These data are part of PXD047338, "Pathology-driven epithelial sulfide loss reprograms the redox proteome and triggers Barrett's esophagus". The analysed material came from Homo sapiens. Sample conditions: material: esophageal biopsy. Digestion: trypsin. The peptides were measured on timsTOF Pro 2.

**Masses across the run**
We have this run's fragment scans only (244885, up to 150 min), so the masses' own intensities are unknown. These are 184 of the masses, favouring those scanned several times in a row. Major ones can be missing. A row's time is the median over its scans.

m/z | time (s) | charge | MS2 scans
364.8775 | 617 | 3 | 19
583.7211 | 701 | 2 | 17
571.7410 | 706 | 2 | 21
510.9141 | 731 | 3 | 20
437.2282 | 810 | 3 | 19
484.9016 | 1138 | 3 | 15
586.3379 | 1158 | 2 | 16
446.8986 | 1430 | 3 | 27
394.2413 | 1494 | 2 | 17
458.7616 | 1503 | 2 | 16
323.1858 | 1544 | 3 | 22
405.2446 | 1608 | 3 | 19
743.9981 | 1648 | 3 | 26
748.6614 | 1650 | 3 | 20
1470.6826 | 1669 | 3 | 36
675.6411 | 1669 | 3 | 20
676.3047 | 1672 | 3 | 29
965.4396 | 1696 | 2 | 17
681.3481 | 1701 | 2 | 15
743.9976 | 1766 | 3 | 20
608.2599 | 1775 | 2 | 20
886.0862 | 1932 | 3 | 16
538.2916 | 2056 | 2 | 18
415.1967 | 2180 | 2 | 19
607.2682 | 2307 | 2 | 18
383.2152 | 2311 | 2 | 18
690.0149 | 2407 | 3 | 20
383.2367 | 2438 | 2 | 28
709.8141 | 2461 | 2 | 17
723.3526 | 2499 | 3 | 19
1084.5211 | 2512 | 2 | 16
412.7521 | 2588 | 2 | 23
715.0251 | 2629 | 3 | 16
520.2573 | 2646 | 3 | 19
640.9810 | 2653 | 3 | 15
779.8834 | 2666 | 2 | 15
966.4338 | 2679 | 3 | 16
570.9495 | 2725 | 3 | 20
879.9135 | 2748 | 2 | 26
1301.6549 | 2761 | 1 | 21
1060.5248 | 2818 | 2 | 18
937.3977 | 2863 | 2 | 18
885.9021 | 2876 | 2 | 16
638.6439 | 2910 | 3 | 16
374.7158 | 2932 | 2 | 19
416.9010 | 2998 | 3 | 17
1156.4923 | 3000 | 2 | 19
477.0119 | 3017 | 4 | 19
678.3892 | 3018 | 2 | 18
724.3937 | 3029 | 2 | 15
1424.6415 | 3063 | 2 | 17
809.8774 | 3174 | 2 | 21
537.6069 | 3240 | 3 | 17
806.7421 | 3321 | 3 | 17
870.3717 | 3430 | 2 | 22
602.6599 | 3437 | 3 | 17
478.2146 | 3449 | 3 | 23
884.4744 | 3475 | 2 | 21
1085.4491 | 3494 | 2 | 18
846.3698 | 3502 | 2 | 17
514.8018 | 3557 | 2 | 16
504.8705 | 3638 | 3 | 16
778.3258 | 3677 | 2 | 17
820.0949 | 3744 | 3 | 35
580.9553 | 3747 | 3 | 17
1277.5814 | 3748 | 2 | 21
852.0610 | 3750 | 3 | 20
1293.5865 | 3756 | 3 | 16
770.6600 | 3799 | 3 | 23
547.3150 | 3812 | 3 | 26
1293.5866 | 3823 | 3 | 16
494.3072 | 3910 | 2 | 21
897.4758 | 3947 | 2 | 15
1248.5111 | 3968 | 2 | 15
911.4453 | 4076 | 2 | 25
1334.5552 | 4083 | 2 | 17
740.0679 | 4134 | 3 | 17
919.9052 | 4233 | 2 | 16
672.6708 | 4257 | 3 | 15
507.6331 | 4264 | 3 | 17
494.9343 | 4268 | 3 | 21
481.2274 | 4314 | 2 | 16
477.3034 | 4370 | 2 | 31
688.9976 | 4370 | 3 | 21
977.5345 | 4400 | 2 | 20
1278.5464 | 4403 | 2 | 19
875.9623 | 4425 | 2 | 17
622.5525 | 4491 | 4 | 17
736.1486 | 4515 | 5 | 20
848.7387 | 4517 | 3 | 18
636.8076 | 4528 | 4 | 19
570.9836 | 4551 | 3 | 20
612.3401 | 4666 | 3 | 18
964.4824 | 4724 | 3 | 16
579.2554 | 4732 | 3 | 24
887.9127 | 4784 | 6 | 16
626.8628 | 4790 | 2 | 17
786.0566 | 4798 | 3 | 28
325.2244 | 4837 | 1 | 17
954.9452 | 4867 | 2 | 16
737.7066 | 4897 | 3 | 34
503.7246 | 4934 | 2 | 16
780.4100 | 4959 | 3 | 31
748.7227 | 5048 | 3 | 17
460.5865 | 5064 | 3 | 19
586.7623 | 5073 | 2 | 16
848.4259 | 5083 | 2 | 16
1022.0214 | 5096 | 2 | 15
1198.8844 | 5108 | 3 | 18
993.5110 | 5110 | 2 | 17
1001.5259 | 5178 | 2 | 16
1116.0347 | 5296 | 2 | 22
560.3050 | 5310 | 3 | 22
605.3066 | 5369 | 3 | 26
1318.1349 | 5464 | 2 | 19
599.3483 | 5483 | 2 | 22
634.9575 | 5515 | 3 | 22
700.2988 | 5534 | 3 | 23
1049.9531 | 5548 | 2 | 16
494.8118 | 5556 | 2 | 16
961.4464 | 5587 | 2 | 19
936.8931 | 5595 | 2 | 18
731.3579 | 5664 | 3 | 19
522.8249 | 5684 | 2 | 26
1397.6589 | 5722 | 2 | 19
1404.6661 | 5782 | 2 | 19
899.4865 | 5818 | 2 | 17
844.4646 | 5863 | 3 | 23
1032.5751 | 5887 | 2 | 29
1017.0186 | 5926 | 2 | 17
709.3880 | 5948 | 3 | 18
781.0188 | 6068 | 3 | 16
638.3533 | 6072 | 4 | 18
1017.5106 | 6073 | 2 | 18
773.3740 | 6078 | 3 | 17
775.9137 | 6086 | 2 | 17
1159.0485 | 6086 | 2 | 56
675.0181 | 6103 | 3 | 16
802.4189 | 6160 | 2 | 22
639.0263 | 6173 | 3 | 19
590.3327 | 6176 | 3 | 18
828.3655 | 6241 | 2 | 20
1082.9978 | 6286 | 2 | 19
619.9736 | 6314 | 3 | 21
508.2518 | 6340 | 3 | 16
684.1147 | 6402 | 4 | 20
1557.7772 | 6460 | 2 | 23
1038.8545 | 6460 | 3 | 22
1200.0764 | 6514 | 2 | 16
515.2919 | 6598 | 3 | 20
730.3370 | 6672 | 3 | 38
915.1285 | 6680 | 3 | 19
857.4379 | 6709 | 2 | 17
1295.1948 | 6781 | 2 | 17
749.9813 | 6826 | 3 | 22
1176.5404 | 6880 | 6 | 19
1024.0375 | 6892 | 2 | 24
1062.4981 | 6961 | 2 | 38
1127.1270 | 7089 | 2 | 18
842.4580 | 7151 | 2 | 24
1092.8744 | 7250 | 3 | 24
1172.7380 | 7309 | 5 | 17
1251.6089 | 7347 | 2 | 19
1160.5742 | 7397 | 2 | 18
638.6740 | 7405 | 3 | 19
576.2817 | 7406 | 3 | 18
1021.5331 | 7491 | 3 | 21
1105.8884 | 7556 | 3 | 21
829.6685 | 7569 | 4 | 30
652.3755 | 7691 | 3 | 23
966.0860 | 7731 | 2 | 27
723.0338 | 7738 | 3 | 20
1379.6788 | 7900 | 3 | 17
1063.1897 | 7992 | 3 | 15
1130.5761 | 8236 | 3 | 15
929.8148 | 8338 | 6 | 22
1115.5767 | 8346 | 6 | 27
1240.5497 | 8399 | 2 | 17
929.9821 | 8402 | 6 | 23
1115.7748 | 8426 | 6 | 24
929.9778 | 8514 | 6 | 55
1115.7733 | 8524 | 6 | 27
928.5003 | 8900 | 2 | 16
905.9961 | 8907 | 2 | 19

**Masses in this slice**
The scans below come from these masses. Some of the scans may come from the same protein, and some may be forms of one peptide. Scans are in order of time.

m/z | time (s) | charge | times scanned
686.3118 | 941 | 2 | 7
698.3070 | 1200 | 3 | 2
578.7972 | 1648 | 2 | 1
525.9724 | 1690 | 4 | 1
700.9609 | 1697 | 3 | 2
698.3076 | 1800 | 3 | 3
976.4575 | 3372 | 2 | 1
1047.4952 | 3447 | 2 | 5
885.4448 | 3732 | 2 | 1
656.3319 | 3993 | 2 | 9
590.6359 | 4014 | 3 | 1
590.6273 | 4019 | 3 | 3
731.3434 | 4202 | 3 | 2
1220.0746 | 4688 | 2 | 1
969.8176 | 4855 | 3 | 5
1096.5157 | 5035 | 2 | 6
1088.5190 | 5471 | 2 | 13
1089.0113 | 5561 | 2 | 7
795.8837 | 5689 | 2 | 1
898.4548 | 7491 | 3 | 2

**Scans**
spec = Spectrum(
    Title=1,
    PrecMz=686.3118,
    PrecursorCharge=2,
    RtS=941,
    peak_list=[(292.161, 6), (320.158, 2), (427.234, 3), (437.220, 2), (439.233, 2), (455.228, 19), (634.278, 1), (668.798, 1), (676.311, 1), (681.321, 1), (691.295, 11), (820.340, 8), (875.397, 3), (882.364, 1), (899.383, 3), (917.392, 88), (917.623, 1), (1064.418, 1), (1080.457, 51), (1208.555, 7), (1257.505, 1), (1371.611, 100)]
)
First choice: YKYPEGSDQER
Confidence: confident
Fragment matches:
292.161 → b2
427.234 → a3
437.220 → b3-H2O
455.228 → b3
634.278 → y5
681.321 → b5
691.295 → y6
820.340 → y7
899.383 → y8-H2O
917.392 → y8
1080.457 → y9
1208.555 → y10
1371.611 → parent

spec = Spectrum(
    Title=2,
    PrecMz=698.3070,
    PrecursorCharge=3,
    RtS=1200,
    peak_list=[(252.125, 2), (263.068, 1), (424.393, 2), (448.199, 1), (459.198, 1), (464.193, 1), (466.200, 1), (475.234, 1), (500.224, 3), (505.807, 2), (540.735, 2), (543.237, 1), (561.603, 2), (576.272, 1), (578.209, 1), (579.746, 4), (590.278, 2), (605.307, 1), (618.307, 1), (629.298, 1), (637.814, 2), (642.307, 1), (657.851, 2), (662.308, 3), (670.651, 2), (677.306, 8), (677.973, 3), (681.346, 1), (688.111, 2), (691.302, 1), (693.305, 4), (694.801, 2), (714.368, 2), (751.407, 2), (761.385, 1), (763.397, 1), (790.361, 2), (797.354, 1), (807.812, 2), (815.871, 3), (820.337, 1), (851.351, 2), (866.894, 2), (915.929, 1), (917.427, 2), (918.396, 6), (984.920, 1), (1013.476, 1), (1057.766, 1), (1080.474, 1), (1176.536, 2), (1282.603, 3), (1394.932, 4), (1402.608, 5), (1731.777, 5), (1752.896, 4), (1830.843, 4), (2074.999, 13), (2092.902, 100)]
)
First choice: unknown

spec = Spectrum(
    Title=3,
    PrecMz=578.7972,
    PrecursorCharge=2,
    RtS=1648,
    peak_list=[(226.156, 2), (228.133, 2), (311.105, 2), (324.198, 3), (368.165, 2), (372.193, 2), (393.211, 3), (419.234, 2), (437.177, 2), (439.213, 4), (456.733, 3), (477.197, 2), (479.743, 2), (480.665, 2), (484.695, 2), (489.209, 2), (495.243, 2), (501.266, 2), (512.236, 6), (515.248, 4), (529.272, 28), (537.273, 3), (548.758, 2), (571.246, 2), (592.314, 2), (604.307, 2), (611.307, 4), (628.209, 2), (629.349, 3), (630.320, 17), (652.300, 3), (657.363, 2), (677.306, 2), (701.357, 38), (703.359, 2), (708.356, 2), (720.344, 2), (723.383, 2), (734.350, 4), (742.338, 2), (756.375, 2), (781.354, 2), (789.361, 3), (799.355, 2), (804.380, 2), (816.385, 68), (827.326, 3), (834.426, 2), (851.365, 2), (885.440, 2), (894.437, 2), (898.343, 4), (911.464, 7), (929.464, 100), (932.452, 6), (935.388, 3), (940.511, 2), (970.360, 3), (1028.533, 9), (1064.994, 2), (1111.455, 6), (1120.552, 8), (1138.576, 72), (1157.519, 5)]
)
First choice: QVLDATPQER
Confidence: confident
Fragment matches:
228.133 → b2
439.213 → b4-NH3
529.272 → y4
611.307 → b6-NH3
630.320 → y5
701.357 → y6
708.356 → b7-NH3
799.355 → y7-NH3
816.385 → y7
911.464 → y8-H2O
929.464 → y8
1028.533 → y9

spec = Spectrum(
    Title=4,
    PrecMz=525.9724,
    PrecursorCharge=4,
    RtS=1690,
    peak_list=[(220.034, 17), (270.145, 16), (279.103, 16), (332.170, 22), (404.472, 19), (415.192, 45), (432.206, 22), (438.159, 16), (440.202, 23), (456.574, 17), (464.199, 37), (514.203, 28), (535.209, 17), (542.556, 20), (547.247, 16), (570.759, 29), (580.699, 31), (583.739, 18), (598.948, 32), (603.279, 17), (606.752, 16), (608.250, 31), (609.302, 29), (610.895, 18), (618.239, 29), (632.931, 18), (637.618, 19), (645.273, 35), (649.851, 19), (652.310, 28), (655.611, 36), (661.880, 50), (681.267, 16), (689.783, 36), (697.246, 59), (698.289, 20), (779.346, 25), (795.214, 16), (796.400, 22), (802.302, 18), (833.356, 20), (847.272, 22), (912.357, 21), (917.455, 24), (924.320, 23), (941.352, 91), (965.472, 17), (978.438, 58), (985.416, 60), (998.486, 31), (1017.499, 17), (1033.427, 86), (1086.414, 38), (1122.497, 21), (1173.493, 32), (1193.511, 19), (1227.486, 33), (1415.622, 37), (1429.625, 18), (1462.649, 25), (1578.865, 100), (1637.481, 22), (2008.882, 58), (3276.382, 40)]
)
First choice: M[+15.9949]DVTDKYKYPEGSDQER and an aluminium ion in place of three protons (+23.958 Da), position not fixed by the fragments
Confidence: possible
Fragment matches:
415.192 → y3-NH3
547.247 → y4
608.250 → y10-NH3++
689.783 → y11-NH3++
698.289 → y11++
924.320 → y8-NH3
941.352 → y8
1086.414 → y9-H2O

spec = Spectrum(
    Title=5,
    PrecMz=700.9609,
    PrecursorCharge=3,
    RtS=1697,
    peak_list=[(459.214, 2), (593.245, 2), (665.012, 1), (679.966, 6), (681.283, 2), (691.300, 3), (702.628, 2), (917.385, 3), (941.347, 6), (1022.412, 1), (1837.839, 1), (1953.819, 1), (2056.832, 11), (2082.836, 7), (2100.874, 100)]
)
First choice: M[+15.9949]DVTDKYKYPEGSDQER with an aluminium ion in place of three protons (+23.958 Da) (unlocalised)
Confidence: possible
Fragment matches:
691.300 → y6
917.385 → y8
1953.819 → y16
2100.874 → parent

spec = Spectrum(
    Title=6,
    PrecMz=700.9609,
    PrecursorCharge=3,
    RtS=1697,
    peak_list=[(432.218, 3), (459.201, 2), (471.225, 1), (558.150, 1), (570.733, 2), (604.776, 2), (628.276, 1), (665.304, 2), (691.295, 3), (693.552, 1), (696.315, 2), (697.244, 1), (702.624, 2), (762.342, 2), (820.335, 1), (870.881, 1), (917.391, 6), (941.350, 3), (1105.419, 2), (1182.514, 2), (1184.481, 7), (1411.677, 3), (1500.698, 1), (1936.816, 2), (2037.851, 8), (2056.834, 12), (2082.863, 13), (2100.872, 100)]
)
First choice: M[+15.9949]DVTDKYKYPEGSDQER with an aluminium ion in place of three protons (+23.958 Da); the site is not settled
Confidence: possible
Fragment matches:
432.218 → y3
459.201 → y8++
604.776 → y10++
691.295 → y6
820.335 → y7
917.391 → y8
1184.481 → b9
1936.816 → y16-NH3
2100.872 → parent

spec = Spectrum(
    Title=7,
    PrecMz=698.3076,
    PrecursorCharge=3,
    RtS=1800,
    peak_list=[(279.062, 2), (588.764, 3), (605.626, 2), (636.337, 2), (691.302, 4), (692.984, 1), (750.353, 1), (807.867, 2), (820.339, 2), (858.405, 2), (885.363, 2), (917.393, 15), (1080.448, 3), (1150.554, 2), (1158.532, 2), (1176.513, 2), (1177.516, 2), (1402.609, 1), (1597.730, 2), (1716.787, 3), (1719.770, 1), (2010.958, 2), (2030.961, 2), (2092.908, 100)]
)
Against scan 1, this peptide measures about 721.29 Da heavier. Shared peaks include that scan's y6, y7, y8 and y9. Shifted by that mass: scan 1's b3 to 1176.513 (b9 here), b5 to 1402.609 (b11 here).
First choice: M[+31.9898]DVTDKYKYPEGSDQER
Confidence: probable
Fragment matches:
279.062 → b2
588.764 → b9++
691.302 → y6
750.353 → y12++
807.867 → y13++
820.339 → y7
858.405 → y14++
885.363 → b7
917.393 → y8
1080.448 → y9
1176.513 → b9
1177.516 → b9 isotope
1402.609 → b11
1597.730 → y13-NH3
2092.908 → parent

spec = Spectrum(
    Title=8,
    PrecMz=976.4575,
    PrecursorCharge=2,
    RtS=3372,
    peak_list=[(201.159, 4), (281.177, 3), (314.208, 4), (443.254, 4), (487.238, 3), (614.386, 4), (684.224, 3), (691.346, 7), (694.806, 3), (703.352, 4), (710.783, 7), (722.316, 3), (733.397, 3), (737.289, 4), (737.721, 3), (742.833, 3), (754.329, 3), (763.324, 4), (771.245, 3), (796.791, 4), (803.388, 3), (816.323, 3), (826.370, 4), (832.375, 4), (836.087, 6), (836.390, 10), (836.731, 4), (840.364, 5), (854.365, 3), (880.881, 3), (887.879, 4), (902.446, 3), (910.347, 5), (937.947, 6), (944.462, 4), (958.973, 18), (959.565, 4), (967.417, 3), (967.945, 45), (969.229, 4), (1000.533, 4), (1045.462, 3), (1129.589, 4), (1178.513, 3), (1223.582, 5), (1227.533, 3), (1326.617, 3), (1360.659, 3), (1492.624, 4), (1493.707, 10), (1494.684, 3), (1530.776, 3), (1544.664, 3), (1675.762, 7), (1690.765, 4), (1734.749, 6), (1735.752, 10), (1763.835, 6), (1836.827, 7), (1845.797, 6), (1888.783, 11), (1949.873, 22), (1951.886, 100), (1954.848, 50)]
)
First choice: TSSM[+15.9949]GLETEEQEPSIIGK
Confidence: possible
Fragment matches:
614.386 → y6
722.316 → b7
944.462 → parent-CH4SO++
967.945 → parent-NH3++
1000.533 → y9
1129.589 → y10
1763.835 → y16

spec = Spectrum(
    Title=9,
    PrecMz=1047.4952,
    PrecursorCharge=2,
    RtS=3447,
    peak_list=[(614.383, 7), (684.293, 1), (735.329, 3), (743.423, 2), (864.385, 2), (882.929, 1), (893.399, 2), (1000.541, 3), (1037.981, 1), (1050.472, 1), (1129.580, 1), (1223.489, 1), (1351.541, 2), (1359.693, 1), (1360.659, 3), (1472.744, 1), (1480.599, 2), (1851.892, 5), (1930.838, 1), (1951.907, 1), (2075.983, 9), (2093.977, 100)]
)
First choice: AATSSM[+15.9949]GLETEEQEPSIIGK
Confidence: probable
Fragment matches:
614.383 → y6
735.329 → b8
743.423 → y7
864.385 → b9
1000.541 → y9
1129.580 → y10
1223.489 → b12
1351.541 → b13
1472.744 → y13
1480.599 → b14
1930.838 → b19-NH3
1951.907 → y18
2093.977 → parent

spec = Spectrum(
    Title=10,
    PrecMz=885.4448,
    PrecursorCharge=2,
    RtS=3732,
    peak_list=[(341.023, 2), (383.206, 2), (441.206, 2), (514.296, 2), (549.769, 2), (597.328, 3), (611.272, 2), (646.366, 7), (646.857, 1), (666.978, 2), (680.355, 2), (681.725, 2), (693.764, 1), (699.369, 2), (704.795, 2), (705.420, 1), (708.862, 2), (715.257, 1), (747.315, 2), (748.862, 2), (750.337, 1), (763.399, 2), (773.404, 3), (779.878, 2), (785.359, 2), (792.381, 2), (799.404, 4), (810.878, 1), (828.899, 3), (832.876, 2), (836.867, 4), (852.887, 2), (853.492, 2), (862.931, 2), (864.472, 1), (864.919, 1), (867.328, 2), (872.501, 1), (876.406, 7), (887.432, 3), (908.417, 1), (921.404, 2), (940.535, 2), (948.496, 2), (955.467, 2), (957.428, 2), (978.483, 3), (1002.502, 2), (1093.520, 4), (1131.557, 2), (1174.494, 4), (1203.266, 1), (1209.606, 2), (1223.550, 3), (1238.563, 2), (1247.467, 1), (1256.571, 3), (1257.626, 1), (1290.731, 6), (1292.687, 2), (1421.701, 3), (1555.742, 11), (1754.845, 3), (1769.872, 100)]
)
First choice: ITWLYDNTTGKQW[+15.9949]K
Confidence: possible
Fragment matches:
383.206 → b3-H2O
514.296 → b4
763.399 → y6
792.381 → b6
828.899 → y13++
864.472 → y7
978.483 → y8
1093.520 → y9
1238.563 → y10-H2O
1256.571 → y10
1421.701 → b12
1555.742 → y12
1769.872 → parent

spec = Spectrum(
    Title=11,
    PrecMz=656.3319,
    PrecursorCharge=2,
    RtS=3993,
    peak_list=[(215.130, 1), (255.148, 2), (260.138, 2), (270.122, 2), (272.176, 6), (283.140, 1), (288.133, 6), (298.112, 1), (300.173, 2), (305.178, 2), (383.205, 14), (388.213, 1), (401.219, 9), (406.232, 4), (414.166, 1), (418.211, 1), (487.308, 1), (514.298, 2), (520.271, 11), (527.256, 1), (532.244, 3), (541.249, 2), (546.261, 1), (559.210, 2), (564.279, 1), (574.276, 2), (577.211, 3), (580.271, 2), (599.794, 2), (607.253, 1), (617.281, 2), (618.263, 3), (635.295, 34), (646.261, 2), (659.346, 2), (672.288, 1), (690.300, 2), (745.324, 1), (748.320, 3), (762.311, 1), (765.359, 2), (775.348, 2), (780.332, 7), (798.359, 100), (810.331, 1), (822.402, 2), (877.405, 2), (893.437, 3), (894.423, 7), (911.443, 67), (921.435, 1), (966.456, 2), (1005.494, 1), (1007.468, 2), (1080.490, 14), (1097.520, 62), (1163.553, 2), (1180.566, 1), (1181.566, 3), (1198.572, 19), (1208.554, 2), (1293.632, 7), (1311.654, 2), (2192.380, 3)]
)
First choice: ITWLYDNTTGK
Confidence: confident
Fragment matches:
260.138 → TW-CO internal
270.122 → TW-H2O internal
288.133 → TW internal
305.178 → y3
383.205 → b3-H2O
388.213 → y4-H2O
401.219 → b3
406.232 → y4
514.298 → b4
520.271 → y5
564.279 → TWLY internal
599.794 → y10++
617.281 → y6-H2O
618.263 → y6-NH3
635.295 → y6
659.346 → b5-H2O
798.359 → y7
893.437 → y8-H2O
894.423 → y8-NH3
911.443 → y8
1007.468 → b8
1080.490 → y9-NH3
1097.520 → y9
1180.566 → y10-H2O
1181.566 → y10-NH3
1198.572 → y10
1311.654 → parent

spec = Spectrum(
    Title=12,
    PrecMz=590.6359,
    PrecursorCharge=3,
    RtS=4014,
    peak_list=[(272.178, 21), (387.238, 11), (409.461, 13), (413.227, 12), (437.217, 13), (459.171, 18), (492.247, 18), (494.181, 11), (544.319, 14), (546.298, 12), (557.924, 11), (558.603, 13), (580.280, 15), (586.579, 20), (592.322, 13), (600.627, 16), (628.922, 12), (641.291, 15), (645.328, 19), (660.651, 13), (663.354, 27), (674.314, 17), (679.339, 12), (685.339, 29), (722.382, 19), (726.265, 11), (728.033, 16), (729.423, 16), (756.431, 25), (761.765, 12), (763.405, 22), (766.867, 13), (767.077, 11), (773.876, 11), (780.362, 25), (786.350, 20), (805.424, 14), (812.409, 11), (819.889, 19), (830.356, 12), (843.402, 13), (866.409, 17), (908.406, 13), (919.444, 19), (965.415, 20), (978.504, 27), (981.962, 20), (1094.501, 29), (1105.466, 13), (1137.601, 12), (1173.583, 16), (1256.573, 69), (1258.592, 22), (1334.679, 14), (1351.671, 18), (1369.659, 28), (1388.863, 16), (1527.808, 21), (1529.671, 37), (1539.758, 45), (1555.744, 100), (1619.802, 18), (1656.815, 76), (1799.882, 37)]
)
First choice: unidentified

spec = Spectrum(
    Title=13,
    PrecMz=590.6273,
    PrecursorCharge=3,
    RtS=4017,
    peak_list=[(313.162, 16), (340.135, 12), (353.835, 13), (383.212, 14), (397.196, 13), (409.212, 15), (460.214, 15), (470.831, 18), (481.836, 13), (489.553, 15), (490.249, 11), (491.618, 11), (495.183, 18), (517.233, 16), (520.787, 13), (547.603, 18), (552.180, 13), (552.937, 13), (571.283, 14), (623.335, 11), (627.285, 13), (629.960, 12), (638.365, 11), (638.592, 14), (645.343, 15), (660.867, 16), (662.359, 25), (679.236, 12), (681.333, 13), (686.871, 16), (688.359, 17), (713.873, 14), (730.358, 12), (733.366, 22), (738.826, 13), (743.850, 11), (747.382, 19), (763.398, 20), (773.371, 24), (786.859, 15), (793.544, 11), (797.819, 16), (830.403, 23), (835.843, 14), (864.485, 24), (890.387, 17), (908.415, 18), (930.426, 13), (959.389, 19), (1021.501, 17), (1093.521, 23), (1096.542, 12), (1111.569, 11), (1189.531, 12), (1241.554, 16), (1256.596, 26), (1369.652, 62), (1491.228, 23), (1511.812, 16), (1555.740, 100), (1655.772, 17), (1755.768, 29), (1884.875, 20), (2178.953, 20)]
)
First choice: ITWLYDNTTGKQW[+15.9949]K
Confidence: unlikely
Fragment matches:
383.212 → b3-H2O
460.214 → y3-NH3
552.937 → y13+++
645.343 → y5-NH3
662.359 → y5
763.398 → y6
1093.521 → y9
1256.596 → y10
1369.652 → y11
1555.740 → y12

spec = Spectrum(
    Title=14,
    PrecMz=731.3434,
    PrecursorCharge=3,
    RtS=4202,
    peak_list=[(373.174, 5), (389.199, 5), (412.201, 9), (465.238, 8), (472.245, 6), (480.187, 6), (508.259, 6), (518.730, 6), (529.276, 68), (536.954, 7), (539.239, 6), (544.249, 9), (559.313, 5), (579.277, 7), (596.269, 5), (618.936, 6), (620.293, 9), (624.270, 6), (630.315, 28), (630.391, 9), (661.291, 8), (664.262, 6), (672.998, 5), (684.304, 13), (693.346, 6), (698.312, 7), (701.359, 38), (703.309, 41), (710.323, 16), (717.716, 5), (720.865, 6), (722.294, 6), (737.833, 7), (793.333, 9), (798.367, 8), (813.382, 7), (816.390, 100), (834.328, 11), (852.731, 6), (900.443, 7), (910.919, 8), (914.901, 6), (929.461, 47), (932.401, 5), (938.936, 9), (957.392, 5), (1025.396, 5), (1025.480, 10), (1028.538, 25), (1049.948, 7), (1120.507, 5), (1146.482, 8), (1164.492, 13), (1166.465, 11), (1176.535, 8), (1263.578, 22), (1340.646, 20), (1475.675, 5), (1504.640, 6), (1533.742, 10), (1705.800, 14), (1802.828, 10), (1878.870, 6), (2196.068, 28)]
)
First choice: SDLGPSYGGW[+15.9949]QVLDATPQER
Confidence: unlikely
Other contenders: SDLGP[+15.9949]SYGGWQVLDATPQER [unlikely]
Fragment matches under the best match:
373.174 → b4
465.238 → y8++
480.187 → YGGW[+15.9949] internal
529.276 → y4
539.239 → b6-H2O
630.315 → y5
701.359 → y6
798.367 → y7-H2O
816.390 → y7
929.461 → y8
938.936 → y17++
1028.538 → y9
1146.482 → b11-H2O
1164.492 → b11
1263.578 → b12
1340.646 → y11-H2O
1705.800 → y15-NH3
1802.828 → y16-NH3

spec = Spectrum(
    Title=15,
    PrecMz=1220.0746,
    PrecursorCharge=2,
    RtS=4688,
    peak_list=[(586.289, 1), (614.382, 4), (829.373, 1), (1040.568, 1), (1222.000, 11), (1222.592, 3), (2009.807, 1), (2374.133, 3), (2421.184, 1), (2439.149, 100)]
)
First choice: TPFAATSSM[+15.9949]GLETEEQEPSIIGK
Confidence: possible
Fragment matches:
614.382 → y6
2439.149 → parent

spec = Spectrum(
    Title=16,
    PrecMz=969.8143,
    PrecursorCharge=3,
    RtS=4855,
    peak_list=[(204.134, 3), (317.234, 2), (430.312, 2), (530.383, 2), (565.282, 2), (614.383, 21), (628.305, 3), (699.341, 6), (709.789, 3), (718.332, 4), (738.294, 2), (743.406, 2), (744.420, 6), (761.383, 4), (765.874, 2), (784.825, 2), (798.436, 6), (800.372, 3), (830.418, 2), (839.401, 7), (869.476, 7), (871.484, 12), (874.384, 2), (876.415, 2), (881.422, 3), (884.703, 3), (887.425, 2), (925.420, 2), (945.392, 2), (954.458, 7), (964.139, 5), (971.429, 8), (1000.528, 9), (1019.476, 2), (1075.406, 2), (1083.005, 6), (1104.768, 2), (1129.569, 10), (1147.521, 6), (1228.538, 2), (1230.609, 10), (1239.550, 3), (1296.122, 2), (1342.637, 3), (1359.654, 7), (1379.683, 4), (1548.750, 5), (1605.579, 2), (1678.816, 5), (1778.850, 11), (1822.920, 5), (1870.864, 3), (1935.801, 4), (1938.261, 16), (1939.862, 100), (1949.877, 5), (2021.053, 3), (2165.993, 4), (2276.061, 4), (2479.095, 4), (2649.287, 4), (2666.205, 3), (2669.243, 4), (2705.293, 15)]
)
Compared with scan 9, this peptide measures about 813.45 Da heavier. Recurring here: scan 9's y6, y9 and y10. Shifted by that mass: scan 9's b8 to 1548.750 (b15 here).
First choice: LKPNTPFAATSSM[+31.9898]GLETEEQEPSIIGK
Confidence: probable
Fragment matches:
204.134 → y2
565.282 → y10++
614.383 → y6
628.305 → PNTPFA internal
718.332 → b14++
765.874 → b15-H2O++
798.436 → b7
830.418 → b16-H2O++
839.401 → b16++
869.476 → b8
871.484 → y8
881.422 → b17-NH3++
925.420 → y17-NH3++
954.458 → b18++
964.139 → parent-NH3+++
1000.528 → y9
1083.005 → b20++
1129.569 → y10
1147.521 → b21++
1230.609 → y11
1239.550 → b23++
1296.122 → b24++
1342.637 → y12-NH3
1359.654 → y12
1548.750 → b15
1778.850 → b17
1949.877 → y18-H2O
2276.061 → b21-H2O
2666.205 → y25

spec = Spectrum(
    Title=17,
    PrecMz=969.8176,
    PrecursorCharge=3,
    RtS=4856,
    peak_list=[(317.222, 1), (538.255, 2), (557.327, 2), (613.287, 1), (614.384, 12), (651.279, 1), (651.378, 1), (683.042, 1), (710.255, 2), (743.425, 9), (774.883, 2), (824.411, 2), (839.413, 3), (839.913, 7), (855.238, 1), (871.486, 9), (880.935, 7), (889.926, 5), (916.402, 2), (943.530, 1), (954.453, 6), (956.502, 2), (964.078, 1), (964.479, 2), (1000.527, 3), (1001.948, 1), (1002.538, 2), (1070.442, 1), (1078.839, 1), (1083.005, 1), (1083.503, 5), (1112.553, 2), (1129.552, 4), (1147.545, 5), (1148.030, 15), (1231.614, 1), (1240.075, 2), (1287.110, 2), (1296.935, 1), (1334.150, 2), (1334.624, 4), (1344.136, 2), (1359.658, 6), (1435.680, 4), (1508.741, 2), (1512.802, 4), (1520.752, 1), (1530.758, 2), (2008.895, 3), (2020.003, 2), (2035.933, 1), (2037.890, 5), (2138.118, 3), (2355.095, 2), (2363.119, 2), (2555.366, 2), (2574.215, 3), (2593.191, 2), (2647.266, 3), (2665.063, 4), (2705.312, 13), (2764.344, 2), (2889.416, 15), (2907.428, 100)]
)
First choice: LKPNTP[+15.9949]FAATSSM[+15.9949]GLETEEQEPSIIGK
Confidence: unlikely
Other contenders: LKP[+15.9949]NTPFAATSSM[+15.9949]GLETEEQEPSIIGK [unlikely]
Fragment matches under the best match:
317.222 → y3
614.384 → y6
743.425 → y7
774.883 → b15++
839.413 → b16++
871.486 → y8
880.935 → b17-H2O++
889.926 → b17++
954.453 → b18++
956.502 → b9
1000.527 → y9
1083.005 → b20++
1112.553 → y10-NH3
1129.552 → y10
1147.545 → b21++
1231.614 → b12
1287.110 → b24-H2O++
1344.136 → b25-NH3++
1359.658 → y12
1435.680 → b14
1530.758 → b15-H2O
2574.215 → b24-NH3
2907.428 → parent

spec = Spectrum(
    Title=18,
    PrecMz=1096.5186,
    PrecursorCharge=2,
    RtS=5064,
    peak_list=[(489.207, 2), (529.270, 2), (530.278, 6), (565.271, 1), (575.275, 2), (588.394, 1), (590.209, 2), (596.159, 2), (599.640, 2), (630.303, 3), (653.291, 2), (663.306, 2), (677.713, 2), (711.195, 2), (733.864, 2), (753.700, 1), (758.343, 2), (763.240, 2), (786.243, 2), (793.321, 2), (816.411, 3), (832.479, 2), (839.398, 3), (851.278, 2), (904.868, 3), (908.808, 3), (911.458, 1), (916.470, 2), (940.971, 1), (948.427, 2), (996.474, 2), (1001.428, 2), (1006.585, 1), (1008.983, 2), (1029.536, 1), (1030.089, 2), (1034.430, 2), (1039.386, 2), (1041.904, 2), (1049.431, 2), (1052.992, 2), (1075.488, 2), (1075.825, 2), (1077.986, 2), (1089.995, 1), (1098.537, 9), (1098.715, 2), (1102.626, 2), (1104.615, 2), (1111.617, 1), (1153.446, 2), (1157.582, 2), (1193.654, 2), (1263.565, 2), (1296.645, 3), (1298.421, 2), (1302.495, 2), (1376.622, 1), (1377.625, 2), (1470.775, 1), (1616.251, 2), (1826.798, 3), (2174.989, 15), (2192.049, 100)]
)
First choice: SDLGPSYGGW[+15.9949]QVLDATPQER
Confidence: unlikely
Other contenders: SDLGP[+15.9949]SYGGWQVLDATPQER [unlikely]
Fragment matches under the best match:
529.270 → y4
911.458 → y8-H2O
1052.992 → y19++
1263.565 → b12
1376.622 → b13
1377.625 → b13 isotope

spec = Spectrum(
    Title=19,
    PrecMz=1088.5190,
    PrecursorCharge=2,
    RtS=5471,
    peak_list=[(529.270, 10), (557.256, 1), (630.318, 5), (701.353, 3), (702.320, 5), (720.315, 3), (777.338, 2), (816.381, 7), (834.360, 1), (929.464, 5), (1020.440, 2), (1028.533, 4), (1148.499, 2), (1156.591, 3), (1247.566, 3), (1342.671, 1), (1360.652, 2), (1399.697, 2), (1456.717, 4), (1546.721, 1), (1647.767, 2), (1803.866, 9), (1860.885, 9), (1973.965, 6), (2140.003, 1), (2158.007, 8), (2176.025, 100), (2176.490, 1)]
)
Compared with scan 3, the neutral mass is about 1019.44 Da heavier. Recurring here: scan 3's y4, y5, y6, y7, y8 and y9. Shifted by that mass: that scan's b2 to 1247.566 (b12 here).
First choice: SDLGPSYGGWQVLDATPQER
Confidence: confident
Fragment matches:
529.270 → y4
557.256 → b6
630.318 → y5
701.353 → y6
720.315 → b7
777.338 → b8
816.381 → y7
834.360 → b9
929.464 → y8
1020.440 → b10
1028.533 → y9
1148.499 → b11
1156.591 → y10
1247.566 → b12
1342.671 → y11
1360.652 → b13
1399.697 → y12
1456.717 → y13
1546.721 → b15
1647.767 → b16
1803.866 → y16
1860.885 → y17
1973.965 → y18
2176.025 → parent

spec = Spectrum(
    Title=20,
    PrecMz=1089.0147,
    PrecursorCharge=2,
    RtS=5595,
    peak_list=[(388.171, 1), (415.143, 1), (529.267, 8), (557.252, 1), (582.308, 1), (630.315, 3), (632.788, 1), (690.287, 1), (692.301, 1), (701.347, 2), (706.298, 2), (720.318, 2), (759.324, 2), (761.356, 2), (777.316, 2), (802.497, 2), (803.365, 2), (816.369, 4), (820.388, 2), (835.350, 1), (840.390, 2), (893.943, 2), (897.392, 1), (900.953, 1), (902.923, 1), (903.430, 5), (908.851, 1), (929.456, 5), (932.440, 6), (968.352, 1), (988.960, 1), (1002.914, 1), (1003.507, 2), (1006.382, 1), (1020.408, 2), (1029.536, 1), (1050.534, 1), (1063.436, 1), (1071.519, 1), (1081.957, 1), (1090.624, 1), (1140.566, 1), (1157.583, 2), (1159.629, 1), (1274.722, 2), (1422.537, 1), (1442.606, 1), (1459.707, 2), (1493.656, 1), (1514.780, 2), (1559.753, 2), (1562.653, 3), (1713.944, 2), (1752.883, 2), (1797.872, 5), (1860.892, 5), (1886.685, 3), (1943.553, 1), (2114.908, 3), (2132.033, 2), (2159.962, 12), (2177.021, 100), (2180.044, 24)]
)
First choice: SDLGPSYGGWQVLDATPQER selected as M+1
Confidence: possible
Other contenders: SDLGPSYGGWQ[+0.9840]VLDATPQER [unlikely]
Fragment matches under the best match:
529.267 → y4
557.252 → b6
630.315 → y5
701.347 → y6
720.318 → b7
759.324 → b8-H2O
816.369 → y7
929.456 → y8
1860.892 → y17

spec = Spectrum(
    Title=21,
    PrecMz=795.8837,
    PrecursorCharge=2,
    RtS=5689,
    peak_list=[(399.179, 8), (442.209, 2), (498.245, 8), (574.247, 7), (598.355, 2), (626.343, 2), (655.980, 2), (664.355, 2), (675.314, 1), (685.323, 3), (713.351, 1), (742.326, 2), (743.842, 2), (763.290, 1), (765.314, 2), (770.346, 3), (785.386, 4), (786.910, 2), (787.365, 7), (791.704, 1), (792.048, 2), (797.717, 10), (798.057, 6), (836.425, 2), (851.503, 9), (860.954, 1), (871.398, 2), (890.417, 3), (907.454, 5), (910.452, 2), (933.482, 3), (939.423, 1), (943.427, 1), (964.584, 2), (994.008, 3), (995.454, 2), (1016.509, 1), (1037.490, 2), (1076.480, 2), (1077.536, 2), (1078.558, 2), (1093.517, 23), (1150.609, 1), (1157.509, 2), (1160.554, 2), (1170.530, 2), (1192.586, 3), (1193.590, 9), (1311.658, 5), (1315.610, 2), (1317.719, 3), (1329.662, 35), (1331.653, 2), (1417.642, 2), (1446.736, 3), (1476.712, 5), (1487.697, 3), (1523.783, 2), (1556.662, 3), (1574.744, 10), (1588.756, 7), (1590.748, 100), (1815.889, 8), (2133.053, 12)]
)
First choice: NFHVWNEGWFVR
Confidence: confident
Fragment matches:
399.179 → b3
498.245 → b4
664.355 → y5
787.365 → parent-NH3++
890.417 → y7-NH3
1076.480 → y8-NH3
1093.517 → y8
1192.586 → y9
1329.662 → y10
1476.712 → y11
1590.748 → parent

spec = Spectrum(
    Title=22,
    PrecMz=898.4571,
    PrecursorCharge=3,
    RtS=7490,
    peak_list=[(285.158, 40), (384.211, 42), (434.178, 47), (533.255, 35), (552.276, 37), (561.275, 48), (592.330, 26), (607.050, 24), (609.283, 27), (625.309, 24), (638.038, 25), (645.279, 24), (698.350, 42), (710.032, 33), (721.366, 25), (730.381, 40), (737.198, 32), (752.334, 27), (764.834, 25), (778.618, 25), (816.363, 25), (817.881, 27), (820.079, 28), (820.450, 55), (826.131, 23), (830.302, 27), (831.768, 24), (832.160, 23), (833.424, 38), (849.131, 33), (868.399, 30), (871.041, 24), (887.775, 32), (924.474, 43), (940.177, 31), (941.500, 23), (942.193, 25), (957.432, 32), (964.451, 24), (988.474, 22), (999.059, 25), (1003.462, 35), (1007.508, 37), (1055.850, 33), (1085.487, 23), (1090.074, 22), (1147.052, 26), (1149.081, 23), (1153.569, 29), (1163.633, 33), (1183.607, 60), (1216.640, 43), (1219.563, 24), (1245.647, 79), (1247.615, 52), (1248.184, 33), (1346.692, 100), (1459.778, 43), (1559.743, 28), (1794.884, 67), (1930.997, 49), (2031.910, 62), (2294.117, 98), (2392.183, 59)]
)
First choice: TVTVNM[+15.9949]TAWTIIYN[+0.9840]GTLVHEVWK
Confidence: possible
Fragment matches:
645.279 → b6-NH3
698.350 → y5
721.366 → y12-H2O++
730.381 → y12++
1003.462 → b9-NH3
1007.508 → y17-H2O++
1147.052 → y19++
1183.607 → y10
1346.692 → y11
1459.778 → y12
1930.997 → y16
2392.183 → y20

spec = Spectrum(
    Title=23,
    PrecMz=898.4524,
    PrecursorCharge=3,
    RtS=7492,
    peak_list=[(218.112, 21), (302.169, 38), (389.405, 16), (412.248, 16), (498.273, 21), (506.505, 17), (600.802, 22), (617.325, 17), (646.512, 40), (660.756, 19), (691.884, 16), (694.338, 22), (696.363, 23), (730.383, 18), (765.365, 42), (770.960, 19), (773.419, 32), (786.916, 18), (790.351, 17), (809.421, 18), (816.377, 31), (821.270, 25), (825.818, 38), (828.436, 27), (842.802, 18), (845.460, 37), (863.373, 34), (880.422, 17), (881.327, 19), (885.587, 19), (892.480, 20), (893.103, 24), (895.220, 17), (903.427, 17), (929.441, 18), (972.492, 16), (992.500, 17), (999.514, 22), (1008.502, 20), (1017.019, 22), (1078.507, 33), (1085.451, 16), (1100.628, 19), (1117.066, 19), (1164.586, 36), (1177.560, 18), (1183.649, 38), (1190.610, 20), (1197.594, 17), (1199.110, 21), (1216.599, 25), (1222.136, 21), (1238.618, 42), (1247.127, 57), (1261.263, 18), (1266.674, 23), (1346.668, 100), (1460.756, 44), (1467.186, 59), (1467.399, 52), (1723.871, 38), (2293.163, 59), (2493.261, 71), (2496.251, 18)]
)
First choice: unidentified

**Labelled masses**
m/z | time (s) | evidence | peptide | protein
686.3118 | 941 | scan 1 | YKYPEGSDQER | TGM3
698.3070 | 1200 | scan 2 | unknown | -
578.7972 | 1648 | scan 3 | QVLDATPQER | TGM3
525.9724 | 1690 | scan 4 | M[+15.9949]DVTDKYKYPEGSDQER, carrying an aluminium ion in place of three protons (+23.958 Da) at an undetermined site (only a guess) | TGM3, if the peptide is right
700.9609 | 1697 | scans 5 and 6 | M[+15.9949]DVTDKYKYPEGSDQER and an aluminium ion in place of three protons (+23.958 Da), position not fixed by the fragments (only a guess) | TGM3, if the peptide is right
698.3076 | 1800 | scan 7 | M[+31.9898]DVTDKYKYPEGSDQER | TGM3
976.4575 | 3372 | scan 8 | TSSM[+15.9949]GLETEEQEPSIIGK (only a guess) | TGM3, if the peptide is right
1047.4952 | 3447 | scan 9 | AATSSM[+15.9949]GLETEEQEPSIIGK | TGM3
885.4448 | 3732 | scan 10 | ITWLYDNTTGKQW[+15.9949]K (uncertain) | TGM3, if the peptide is right
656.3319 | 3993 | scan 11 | ITWLYDNTTGK | TGM3
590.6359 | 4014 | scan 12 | unknown | -
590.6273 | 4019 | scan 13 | ITWLYDNTTGKQW[+15.9949]K (only a guess) | TGM3, if the peptide is right
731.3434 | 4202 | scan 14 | SDLGPSYGGW[+15.9949]QVLDATPQER (only a guess) | TGM3, if the peptide is right
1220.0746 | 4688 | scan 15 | TPFAATSSM[+15.9949]GLETEEQEPSIIGK (uncertain) | TGM3, if the peptide is right
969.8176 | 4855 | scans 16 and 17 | LKPNTPFAATSSM[+31.9898]GLETEEQEPSIIGK | TGM3
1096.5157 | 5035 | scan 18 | SDLGPSYGGW[+15.9949]QVLDATPQER (only a guess) | TGM3, if the peptide is right
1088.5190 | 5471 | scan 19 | SDLGPSYGGWQVLDATPQER | TGM3
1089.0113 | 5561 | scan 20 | SDLGPSYGGWQVLDATPQER selected as M+1 (uncertain) | TGM3
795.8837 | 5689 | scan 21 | NFHVWNEGWFVR | TGM3
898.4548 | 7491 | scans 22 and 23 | TVTVNM[+15.9949]TAWTIIYN[+0.9840]GTLVHEVWK (only a guess) | TGM3, if the peptide is right

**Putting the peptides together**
- Scans 1, 3, 7, 9, 11, 16, 19, 20 and 21: 8 peptides of Protein-glutamine gamma-glutamyltransferase E (TGM3, Q08188). These scans cover residues 329-360, 398-408, 434-450 and 460-486 of its 693 residues. Scans 4, 5, 6, 8, 10, 13, 14, 15, 17, 18 and 22 may belong here too.